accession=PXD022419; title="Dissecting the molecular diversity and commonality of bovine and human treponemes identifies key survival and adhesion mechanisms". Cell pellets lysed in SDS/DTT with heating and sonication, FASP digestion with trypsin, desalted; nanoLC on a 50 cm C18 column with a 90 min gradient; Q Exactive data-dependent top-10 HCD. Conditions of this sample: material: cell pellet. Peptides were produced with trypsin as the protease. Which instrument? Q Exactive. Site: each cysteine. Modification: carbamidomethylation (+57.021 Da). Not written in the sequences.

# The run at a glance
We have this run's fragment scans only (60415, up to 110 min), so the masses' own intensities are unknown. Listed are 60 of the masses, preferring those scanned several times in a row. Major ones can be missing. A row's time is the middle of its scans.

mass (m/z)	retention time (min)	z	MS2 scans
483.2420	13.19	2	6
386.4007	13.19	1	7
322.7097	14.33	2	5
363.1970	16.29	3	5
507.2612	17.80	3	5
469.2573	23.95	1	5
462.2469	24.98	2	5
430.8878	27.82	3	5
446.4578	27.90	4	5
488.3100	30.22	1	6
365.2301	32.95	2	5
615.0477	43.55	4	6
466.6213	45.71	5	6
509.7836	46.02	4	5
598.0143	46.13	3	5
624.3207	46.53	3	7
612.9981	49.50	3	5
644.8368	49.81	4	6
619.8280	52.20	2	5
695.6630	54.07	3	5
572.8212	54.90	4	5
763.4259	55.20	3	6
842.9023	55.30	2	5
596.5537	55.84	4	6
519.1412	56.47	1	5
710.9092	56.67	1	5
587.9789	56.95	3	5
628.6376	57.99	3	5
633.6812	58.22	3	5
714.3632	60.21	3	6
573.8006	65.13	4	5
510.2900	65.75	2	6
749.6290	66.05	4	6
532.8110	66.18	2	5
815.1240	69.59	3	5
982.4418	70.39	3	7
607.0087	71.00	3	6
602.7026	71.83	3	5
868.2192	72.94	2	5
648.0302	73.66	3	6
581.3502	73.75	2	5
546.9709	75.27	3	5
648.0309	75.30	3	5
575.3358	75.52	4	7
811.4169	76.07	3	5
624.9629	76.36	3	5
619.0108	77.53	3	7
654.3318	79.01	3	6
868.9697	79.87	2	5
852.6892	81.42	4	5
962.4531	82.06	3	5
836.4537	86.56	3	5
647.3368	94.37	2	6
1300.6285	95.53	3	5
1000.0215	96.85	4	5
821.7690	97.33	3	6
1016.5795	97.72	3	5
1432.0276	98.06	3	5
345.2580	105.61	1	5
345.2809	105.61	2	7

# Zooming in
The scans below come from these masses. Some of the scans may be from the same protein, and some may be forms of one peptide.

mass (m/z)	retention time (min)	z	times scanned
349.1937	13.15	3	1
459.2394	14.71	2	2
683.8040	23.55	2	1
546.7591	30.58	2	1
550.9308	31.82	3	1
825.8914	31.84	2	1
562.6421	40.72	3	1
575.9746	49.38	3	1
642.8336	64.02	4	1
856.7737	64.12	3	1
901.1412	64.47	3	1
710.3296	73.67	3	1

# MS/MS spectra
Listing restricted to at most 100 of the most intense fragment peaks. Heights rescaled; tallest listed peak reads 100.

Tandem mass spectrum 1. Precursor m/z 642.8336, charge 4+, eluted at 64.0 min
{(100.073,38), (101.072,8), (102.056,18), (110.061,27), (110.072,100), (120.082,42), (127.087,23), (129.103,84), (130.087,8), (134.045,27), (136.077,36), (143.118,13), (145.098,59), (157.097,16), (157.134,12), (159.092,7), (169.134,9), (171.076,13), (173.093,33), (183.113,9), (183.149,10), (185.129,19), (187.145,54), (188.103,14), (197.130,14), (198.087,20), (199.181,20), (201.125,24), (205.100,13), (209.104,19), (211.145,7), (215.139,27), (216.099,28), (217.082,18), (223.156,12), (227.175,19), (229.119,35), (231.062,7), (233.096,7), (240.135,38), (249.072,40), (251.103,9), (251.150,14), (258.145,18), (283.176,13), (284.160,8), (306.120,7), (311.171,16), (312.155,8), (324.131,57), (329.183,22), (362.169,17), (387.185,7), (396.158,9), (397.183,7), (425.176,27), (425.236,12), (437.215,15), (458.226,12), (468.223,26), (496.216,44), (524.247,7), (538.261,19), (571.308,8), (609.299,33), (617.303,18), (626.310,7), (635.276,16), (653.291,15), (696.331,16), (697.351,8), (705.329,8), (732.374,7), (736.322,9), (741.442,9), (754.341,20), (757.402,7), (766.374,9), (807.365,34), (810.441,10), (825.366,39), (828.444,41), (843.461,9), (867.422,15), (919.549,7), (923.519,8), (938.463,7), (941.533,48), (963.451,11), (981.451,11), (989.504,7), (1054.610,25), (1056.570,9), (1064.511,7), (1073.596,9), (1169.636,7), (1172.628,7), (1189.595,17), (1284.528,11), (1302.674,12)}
Likeliest peptide: ATDAHISEINTILAEKEKEILDD
How sure: 99%
Other possibilities: n/a
From: Ribosome-recycling factor (frr, A0A0B7GRI9, Treponema phagedenis)
Peak annotations: 102.056 imm(E) | 110.072 imm(H) | 134.045 y1 | 145.098 a2 | 173.093 b2 | 231.062 y2-18 | 249.072 y2 | 311.171 int INT-18 | 324.131 int DAH | 329.183 int INT | 387.185 int EKE | 425.176 int TDAH | 437.215 int DAHI | 458.226 int EINT | 468.223 a5 | 496.216 b5 | 609.299 b6 | 696.331 b7 | 732.374 y6 | 807.365 b8-18 | 825.366 b8 | 938.463 b9 | 989.504 y8 | 1189.595 y10 | 1302.674 y11

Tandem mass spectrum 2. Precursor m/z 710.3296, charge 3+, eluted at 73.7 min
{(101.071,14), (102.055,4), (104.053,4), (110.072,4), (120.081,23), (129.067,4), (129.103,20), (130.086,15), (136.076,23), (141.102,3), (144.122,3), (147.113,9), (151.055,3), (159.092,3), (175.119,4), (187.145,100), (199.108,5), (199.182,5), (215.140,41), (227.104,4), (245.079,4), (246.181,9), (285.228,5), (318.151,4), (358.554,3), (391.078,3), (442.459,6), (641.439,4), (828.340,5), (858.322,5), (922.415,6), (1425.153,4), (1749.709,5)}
Likeliest peptide: no peptide assigned

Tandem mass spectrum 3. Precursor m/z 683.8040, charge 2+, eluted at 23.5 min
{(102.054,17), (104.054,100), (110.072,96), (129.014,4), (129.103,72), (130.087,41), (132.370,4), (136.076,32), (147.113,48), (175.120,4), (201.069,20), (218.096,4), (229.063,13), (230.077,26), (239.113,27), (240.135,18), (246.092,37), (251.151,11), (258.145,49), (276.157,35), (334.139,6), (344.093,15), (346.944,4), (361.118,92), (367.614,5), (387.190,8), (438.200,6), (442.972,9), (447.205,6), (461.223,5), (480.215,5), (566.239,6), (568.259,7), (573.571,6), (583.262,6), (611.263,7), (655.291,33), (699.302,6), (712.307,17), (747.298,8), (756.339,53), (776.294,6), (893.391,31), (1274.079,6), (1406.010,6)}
Likeliest peptide: MNDIHTSYEEK
How sure: 99%
Other possibilities: n/a
From: Ribosome-recycling factor (frr, A0A0B7GRI9, Treponema phagedenis)
Peak annotations: 102.054 imm(E) | 104.054 imm(M) | 110.072 imm(H) | 129.103 y1-18 | 130.087 y1-17 | 136.076 imm(Y) | 147.113 y1 | 218.096 a2 | 229.063 b2-17 | 230.077 int ND | 239.113 int HT | 246.092 b2 | 251.151 int IH | 258.145 y2-18 | 276.157 y2 | 344.093 b3-17 | 361.118 b3 | 387.190 y3-18 | 438.200 y7-18^2 | 447.205 y7^2 | 568.259 y4 | 583.262 a5 | 611.263 b5 | 655.291 y5 | 712.307 b6 | 756.339 y6 | 893.391 y7

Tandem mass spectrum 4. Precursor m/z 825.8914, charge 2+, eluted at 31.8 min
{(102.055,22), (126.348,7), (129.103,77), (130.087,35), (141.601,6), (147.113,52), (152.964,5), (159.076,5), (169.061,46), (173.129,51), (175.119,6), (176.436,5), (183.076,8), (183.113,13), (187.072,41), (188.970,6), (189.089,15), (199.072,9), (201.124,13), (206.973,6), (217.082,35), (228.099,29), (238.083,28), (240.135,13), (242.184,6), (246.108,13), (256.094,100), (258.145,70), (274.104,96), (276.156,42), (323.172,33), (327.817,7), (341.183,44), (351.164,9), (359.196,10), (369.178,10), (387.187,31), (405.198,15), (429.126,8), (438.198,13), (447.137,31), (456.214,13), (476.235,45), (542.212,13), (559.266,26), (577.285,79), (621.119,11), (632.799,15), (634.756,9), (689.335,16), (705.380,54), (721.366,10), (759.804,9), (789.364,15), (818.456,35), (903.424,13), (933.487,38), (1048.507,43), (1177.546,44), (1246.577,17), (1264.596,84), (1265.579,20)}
Likeliest peptide: EGSLSEDDLKTAEEK
How sure: 99%
Other possibilities: n/a
From: Ribosome-recycling factor (frr, A0A0B7GRI9, Treponema phagedenis)
Peak annotations: 102.055 a1 | 129.103 y1-18 | 130.087 y1-17 | 147.113 y1 | 159.076 a2 | 169.061 b2-18 | 173.129 int SL-28 | 183.113 int SL-18 | 187.072 b2 | 189.089 int SE-28 | 199.072 int SE-18 | 201.124 int SL | 217.082 int SE | 242.184 int LK | 246.108 a3 | 256.094 b3-18 | 258.145 y2-18 | 274.104 b3 | 276.156 y2 | 359.196 a4 | 369.178 b4-18 | 387.187 b4 | 405.198 y3 | 447.137 int SEDD | 456.214 b5-18 | 476.235 y4 | 559.266 y5-18 | 577.285 y5 | 632.799 y11^2 | 689.335 y12^2 | 705.380 y6 | 818.456 y7 | 933.487 y8 | 1048.507 y9 | 1177.546 y10 | 1246.577 b12 | 1264.596 y11

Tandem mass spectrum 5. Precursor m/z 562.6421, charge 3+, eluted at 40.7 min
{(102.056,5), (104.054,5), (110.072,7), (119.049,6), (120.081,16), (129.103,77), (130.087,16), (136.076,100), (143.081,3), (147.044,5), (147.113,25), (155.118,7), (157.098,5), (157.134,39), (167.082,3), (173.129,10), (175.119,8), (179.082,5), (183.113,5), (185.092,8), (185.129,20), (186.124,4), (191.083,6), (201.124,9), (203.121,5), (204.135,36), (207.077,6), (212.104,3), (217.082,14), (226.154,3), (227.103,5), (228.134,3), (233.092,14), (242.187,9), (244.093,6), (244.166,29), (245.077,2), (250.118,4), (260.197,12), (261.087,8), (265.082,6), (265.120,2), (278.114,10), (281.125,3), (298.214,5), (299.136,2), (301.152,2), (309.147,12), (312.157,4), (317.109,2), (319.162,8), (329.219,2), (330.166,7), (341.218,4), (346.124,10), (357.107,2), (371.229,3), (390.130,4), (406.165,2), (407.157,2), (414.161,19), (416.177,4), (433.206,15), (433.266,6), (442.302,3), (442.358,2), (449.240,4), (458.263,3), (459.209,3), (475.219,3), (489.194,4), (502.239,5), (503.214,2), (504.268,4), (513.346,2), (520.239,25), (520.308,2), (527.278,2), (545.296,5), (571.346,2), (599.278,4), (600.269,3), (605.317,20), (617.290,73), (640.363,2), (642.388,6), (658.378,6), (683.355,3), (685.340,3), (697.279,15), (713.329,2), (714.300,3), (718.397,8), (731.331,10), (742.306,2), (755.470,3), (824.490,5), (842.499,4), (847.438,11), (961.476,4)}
Likeliest peptide: AILKSELSLNPSNDGK
How sure: 99%
Other possibilities: n/a
From: Ribosome-recycling factor (frr, A0A0B7GRI9, Treponema phagedenis)
Peak annotations: 102.056 imm(E) | 129.103 y1-18 | 130.087 y1-17 | 147.113 y1 | 157.134 a2 | 185.129 b2 | 186.124 y2-18 | 204.135 y2 | 281.125 int NPS-18 | 298.214 b3 | 299.136 int NPS | 301.152 y3-18 | 309.147 y6^2 | 312.157 int SEL-18 | 317.109 int SND | 319.162 y3 | 329.219 int LKS | 330.166 int SEL | 414.161 int PSND | 416.177 y4-17 | 433.206 y4 | 442.302 int ILKS | 458.263 int LKSE | 503.214 y5-17 | 513.346 b5 | 520.239 y5 | 599.278 y6-18 | 600.269 y6-17 | 617.290 y6 | 642.388 b6 | 713.329 y7-18 | 714.300 y7-17 | 731.331 y7 | 755.470 b7 | 824.490 b8-18 | 842.499 b8
Likely co-fragmented peptide: YNELTDELK/2 at m/z 562.78, with 260.197 y2 | 278.114 b2 | 407.157 b3 | 504.268 y4 | 605.317 y5 | 718.397 y6

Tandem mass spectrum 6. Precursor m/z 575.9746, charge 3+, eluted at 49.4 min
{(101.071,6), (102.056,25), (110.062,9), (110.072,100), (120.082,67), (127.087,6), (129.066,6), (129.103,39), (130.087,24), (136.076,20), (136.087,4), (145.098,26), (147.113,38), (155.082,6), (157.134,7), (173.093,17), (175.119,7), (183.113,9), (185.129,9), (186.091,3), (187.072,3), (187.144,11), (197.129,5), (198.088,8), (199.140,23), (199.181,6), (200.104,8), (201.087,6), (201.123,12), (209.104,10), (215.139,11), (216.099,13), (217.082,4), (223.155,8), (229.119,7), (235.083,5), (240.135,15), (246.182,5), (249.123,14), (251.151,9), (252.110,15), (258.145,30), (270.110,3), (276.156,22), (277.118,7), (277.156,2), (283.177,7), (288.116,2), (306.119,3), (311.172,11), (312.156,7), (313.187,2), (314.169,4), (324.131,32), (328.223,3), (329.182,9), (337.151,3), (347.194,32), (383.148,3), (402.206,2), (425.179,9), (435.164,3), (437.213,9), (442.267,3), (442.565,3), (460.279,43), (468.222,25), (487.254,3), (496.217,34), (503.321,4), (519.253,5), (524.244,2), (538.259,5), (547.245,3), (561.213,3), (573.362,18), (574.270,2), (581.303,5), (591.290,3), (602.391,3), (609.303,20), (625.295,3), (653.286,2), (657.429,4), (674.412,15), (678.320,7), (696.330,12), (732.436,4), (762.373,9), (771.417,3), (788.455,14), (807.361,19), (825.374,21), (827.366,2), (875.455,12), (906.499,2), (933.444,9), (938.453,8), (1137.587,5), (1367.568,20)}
Against scan 1, the neutral mass is about 842.40 Da lighter. Recurring here: scan 1's b2, b5, b6, b7, b8 and b9. Shifted by that mass: scan 1's y10 to 347.194 (y3 here), y11 to 460.279 (y4 here).
Likeliest peptide: ATDAHISEINTILAEK
How sure: 99%
Other possibilities: n/a
From: Ribosome-recycling factor (frr, A0A0B7GRI9, Treponema phagedenis)
Peak annotations: 102.056 imm(E) | 110.072 imm(H) | 129.103 y1-18 | 130.087 y1-17 | 145.098 a2 | 147.113 y1 | 155.082 b2-18 | 157.134 int LA-28 | 173.093 b2 | 183.113 int IS-18 | 185.129 int LA | 187.072 int DA | 187.144 int TI-28 | 197.129 int TI-18 | 198.088 int NT-18 | 201.087 int AE | 201.123 int IS | 209.104 int AH | 215.139 int TI | 216.099 int NT | 217.082 int TD | 223.155 int HI-28 | 251.151 int HI | 258.145 y2-18 | 270.110 b3-18 | 276.156 y2 | 288.116 b3 | 314.169 int LAE | 324.131 int DAH | 328.223 int TIL | 329.182 y3-18 | 347.194 y3 | 425.179 int TDAH | 437.213 int DAHI | 442.267 y4-18 | 460.279 y4 | 468.222 a5 | 496.217 b5 | 573.362 y5 | 581.303 a6 | 591.290 b6-18 | 609.303 b6 | 674.412 y6 | 678.320 b7-18 | 696.330 b7 | 771.417 y7-17 | 788.455 y7 | 807.361 b8-18 | 825.374 b8 | 938.453 b9

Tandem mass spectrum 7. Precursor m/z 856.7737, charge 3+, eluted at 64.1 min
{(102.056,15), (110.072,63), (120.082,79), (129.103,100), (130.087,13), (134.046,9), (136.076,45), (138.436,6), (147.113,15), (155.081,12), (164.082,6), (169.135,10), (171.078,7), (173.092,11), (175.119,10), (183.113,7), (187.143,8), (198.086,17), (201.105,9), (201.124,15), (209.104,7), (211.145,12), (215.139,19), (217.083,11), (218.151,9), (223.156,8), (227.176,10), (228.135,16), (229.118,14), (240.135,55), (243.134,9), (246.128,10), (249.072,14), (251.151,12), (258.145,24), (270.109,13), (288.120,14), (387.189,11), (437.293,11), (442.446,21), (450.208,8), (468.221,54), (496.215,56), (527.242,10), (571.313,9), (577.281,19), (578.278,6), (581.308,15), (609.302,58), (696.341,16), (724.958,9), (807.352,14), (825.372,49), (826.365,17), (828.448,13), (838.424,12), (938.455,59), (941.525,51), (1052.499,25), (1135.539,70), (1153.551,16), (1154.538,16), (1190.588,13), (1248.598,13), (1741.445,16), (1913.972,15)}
Same neutral mass as scan 1, at another charge and at about the same time. The peaks in common include scan 1's b2, b5, b6, b7, b8, b9, y1 and y2.
Likeliest peptide: ATDAHISEINTILAEKEKEILDD
How sure: 99%
Other possibilities: n/a
From: Ribosome-recycling factor (frr, A0A0B7GRI9, Treponema phagedenis)
Peak annotations: 102.056 imm(E) | 110.072 imm(H) | 134.046 y1 | 155.081 b2-18 | 173.092 b2 | 249.072 y2 | 270.109 b3-18 | 288.120 b3 | 387.189 int EKE | 468.221 a5 | 496.215 b5 | 577.281 b11^2 | 581.308 a6 | 609.302 b6 | 696.341 b7 | 807.352 b8-18 | 825.372 b8 | 938.455 b9 | 1052.499 b10 | 1135.539 b11-18 | 1153.551 b11 | 1248.598 b12-18

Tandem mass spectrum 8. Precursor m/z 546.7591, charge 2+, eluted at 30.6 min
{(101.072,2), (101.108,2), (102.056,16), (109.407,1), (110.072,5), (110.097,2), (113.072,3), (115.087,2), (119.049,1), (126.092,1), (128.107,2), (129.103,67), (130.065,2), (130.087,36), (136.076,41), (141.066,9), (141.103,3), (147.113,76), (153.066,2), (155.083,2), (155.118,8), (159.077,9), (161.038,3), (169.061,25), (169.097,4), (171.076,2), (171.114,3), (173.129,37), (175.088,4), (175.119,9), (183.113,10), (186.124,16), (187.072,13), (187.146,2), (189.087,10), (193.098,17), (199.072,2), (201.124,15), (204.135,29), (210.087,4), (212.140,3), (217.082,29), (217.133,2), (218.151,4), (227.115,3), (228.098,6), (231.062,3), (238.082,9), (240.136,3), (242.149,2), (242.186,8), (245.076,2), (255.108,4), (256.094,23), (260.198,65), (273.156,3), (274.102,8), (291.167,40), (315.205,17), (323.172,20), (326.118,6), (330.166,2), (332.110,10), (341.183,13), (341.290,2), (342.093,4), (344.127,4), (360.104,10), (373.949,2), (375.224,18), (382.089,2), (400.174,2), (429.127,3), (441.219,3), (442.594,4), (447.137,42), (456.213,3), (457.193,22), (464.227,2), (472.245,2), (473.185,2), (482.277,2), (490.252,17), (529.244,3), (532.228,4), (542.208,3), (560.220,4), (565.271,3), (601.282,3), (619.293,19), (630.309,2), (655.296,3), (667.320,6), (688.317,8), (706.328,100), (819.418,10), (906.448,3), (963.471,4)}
Against scan 4, this peptide measures about 558.26 Da lighter. Recurring here: that scan's b2, b3 and y1. Shifted by that mass: that scan's y7 to 260.198 (y2 here), y8 to 375.224 (y3 here), y9 to 490.252 (y4 here), y10 to 619.293 (y5 here), y11 to 706.328 (y6 here).
Likeliest peptide: EGSLSEDDLK
How sure: 99%
Other possibilities: n/a
From: Ribosome-recycling factor (frr, A0A0B7GRI9, Treponema phagedenis)
Peak annotations: 101.108 imm(K) | 102.056 a1 | 129.103 y1-18 | 130.087 y1-17 | 147.113 y1 | 159.077 a2 | 169.061 b2-18 | 173.129 int SL-28 | 183.113 int SL-18 | 187.072 b2 | 189.087 int SE-28 | 199.072 int SE-18 | 201.124 int SL | 217.082 int SE | 231.062 int DD | 242.186 y2-18 | 245.076 int ED | 256.094 b3-18 | 260.198 y2 | 274.102 b3 | 330.166 int LSE | 332.110 int SED | 342.093 int EDD-18 | 360.104 int EDD | 375.224 y3 | 447.137 int SEDD | 456.213 b5-18 | 472.245 y4-18 | 490.252 y4 | 601.282 y5-18 | 619.293 y5 | 688.317 y6-18 | 706.328 y6 | 819.418 y7 | 906.448 y8 | 963.471 y9

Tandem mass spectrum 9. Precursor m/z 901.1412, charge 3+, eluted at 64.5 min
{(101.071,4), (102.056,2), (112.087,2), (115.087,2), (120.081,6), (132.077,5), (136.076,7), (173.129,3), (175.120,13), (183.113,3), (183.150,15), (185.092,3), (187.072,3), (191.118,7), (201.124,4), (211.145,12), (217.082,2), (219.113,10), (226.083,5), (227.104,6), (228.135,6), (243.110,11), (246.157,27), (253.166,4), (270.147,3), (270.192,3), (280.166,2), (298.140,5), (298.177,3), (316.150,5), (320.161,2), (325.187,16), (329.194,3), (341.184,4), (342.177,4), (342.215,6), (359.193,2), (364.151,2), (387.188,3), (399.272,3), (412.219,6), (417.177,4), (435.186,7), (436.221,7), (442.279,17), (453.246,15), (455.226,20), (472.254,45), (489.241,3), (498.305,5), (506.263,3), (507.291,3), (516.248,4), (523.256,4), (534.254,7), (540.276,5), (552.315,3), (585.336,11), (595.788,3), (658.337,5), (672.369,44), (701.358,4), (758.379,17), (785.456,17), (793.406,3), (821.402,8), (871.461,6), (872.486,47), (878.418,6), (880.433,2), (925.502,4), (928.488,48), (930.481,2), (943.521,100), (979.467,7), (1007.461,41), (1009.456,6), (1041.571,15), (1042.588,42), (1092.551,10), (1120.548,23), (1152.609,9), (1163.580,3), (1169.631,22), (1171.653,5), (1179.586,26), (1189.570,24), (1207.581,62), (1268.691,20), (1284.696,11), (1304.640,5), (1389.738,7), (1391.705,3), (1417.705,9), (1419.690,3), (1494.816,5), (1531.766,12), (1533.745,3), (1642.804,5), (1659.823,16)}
Likeliest peptide: IRVECYGELSPLNQVASISIPEAR
How sure: 99%
Other possibilities: n/a
From: Ribosome-recycling factor (frr, A0A0B7GRI9, Treponema phagedenis)
Peak annotations: 101.071 imm(Q) | 102.056 imm(E) | 112.087 imm(R-17) | 136.076 imm(Y) | 173.129 int LS-28 | 175.120 y1 | 183.113 int LS-18 | 183.150 int PL-28 | 185.092 int SP | 187.072 int GE | 201.124 int LS | 211.145 int PL | 227.104 int PE | 228.135 int LN | 243.110 int NQ | 246.157 y2 | 253.166 b2-17 | 270.192 b2 | 280.166 int LSP-18 | 298.140 int PEA | 298.177 int LSP | 325.187 int PLN | 342.177 int NQV | 359.193 int ASIS | 387.188 int GELS | 412.219 int SPLN | 453.246 int PLNQ | 455.226 y4-17 | 472.254 y4 | 498.305 b4 | 552.315 int PLNQV | 585.336 y5 | 595.788 b10-17^2 | 658.337 b5 | 672.369 y6 | 785.456 y7 | 793.406 a6 | 821.402 b6 | 872.486 y8 | 878.418 b7 | 925.502 y9-18 | 943.521 y9 | 979.467 a8 | 1007.461 b8 | 1042.588 y10 | 1092.551 a9 | 1120.548 b9 | 1179.586 a10 | 1189.570 b10-18 | 1207.581 b10 | 1284.696 y12 | 1304.640 b11 | 1417.705 b12 | 1494.816 y14 | 1531.766 b13 | 1642.804 b14-17 | 1659.823 b14

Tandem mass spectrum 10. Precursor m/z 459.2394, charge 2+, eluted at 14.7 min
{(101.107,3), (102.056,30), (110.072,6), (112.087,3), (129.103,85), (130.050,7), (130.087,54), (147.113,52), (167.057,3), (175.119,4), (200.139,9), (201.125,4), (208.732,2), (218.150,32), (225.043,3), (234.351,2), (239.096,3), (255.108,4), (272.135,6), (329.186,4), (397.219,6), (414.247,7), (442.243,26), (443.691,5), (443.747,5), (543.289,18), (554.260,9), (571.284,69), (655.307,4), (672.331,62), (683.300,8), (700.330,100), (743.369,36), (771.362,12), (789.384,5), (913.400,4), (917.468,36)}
Likeliest peptide: RDGIEEAK
How sure: 90%
Other possibilities: n/a
From: Ribosome-recycling factor (frr, A0A0B7GRI9, Treponema phagedenis)
Peak annotations: 101.107 imm(K) | 102.056 imm(E) | 112.087 imm(R-17) | 129.103 y1-18 | 130.087 y1-17 | 147.113 y1 | 200.139 y2-18 | 201.125 y2-17 | 218.150 y2 | 255.108 b2-17 | 272.135 b2 | 329.186 y3-18 | 414.247 a4 | 442.243 b4 | 543.289 a5 | 554.260 b5-17 | 571.284 b5 | 672.331 a6 | 683.300 b6-17 | 700.330 b6 | 743.369 y7-18 | 771.362 b7 | 917.468 parent

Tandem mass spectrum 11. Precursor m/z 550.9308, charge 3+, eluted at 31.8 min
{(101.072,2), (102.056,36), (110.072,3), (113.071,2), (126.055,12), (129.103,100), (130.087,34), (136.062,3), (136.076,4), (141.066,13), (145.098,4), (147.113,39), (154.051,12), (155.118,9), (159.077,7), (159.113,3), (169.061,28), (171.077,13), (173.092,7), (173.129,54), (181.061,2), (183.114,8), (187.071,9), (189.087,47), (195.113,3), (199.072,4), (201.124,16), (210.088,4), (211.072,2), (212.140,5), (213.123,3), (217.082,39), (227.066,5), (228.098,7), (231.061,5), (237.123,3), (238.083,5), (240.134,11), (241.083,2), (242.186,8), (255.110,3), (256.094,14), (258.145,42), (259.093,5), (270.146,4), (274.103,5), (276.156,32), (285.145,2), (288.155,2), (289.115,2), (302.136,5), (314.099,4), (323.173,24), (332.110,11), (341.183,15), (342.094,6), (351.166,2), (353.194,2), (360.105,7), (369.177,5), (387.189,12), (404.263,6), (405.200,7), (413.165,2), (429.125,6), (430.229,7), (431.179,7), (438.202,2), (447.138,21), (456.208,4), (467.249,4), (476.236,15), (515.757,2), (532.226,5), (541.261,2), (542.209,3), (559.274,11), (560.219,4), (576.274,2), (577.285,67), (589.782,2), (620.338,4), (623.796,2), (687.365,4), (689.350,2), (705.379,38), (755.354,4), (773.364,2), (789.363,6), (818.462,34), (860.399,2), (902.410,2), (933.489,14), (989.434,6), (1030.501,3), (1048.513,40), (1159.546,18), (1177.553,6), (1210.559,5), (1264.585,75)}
The same neutral mass as scan 4, in a different charge state and at about the same time. Recurring here: scan 4's y5, y6, y7, y8, y9, y10, y11 and y12^2.
Likeliest peptide: EGSLSEDDLKTAEEK
How sure: 99%
Other possibilities: n/a
From: Ribosome-recycling factor (frr, A0A0B7GRI9, Treponema phagedenis)
Peak annotations: 102.056 a1 | 129.103 y1-18 | 130.087 y1-17 | 145.098 int TA-28 | 147.113 y1 | 159.077 a2 | 169.061 b2-18 | 173.092 int TA | 173.129 int SL-28 | 183.114 int SL-18 | 187.071 b2 | 189.087 int SE-28 | 199.072 int SE-18 | 201.124 int SL | 217.082 int SE | 231.061 int DD | 241.083 int EE-18 | 242.186 int LK | 256.094 b3-18 | 258.145 y2-18 | 259.093 int EE | 270.146 int SLS-18 | 274.103 b3 | 276.156 y2 | 288.155 int SLS | 302.136 int TAE | 314.099 int SED-18 | 332.110 int SED | 342.094 int EDD-18 | 353.194 y6^2 | 360.105 int EDD | 369.177 b4-18 | 387.189 b4 | 405.200 y3 | 430.229 int KTAE | 431.179 int TAEE | 447.138 int SEDD | 456.208 b5-18 | 467.249 y8^2 | 476.236 y4 | 515.757 y9-18^2 | 559.274 y5-18 | 577.285 y5 | 623.796 b12^2 | 687.365 y6-18 | 689.350 y12^2 | 705.379 y6 | 818.462 y7 | 933.489 y8 | 1030.501 y9-18 | 1048.513 y9 | 1159.546 y10-18 | 1177.553 y10 | 1264.585 y11

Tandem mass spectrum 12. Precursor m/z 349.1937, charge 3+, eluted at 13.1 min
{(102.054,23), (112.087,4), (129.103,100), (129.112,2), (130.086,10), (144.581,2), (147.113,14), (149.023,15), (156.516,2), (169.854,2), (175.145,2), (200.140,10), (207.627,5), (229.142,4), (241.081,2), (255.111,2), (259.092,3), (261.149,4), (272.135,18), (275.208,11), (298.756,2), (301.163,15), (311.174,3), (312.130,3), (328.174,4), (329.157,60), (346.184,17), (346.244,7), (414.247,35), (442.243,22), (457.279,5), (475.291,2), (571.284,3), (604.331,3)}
Relative to scan 10, this peptide measures about 128.10 Da heavier. Shared peaks include that scan's b2, b4, b5 and y1. Shifted by that mass: that scan's y2 to 346.244 (y3 here).
Likeliest peptide: RDGIEEAKK
How sure: 99%
Other possibilities: n/a
From: Ribosome-recycling factor (frr, A0A0B7GRI9, Treponema phagedenis)
Peak annotations: 102.054 imm(E) | 112.087 imm(R-17) | 129.103 y1-18 | 129.112 a1 | 130.086 y1-17 | 147.113 y1 | 200.140 int AK | 229.142 y4-18^2 | 241.081 int EE-18 | 255.111 b2-17 | 259.092 int EE | 272.135 b2 | 275.208 y2 | 301.163 a3 | 312.130 b3-17 | 329.157 b3 | 346.244 y3 | 414.247 a4 | 442.243 b4 | 457.279 y4-18 | 475.291 y4 | 571.284 b5 | 604.331 y5

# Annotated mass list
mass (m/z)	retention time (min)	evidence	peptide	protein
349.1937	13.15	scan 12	RDGIEEAKK	frr
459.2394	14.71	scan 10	RDGIEEAK	frr
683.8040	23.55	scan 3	MNDIHTSYEEK	frr
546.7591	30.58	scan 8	EGSLSEDDLK	frr
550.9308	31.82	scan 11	EGSLSEDDLKTAEEK	frr
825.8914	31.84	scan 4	EGSLSEDDLKTAEEK	frr
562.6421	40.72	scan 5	AILKSELSLNPSNDGK	frr
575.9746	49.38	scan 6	ATDAHISEINTILAEK	frr
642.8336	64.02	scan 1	ATDAHISEINTILAEKEKEILDD	frr
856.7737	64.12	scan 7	ATDAHISEINTILAEKEKEILDD	frr
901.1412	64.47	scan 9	IRVECYGELSPLNQVASISIPEAR	frr
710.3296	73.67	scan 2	unlabelled	-

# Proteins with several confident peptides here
- Scans 1, 3, 4, 5, 6, 7, 8, 9, 10, 11 and 12: 9 peptides of Ribosome-recycling factor (frr, A0A0B7GRI9, Treponema phagedenis). These scans cover residues 1-11, 39-62, 80-95, 132-140, 144-158 and 162-184 of its 184 residues.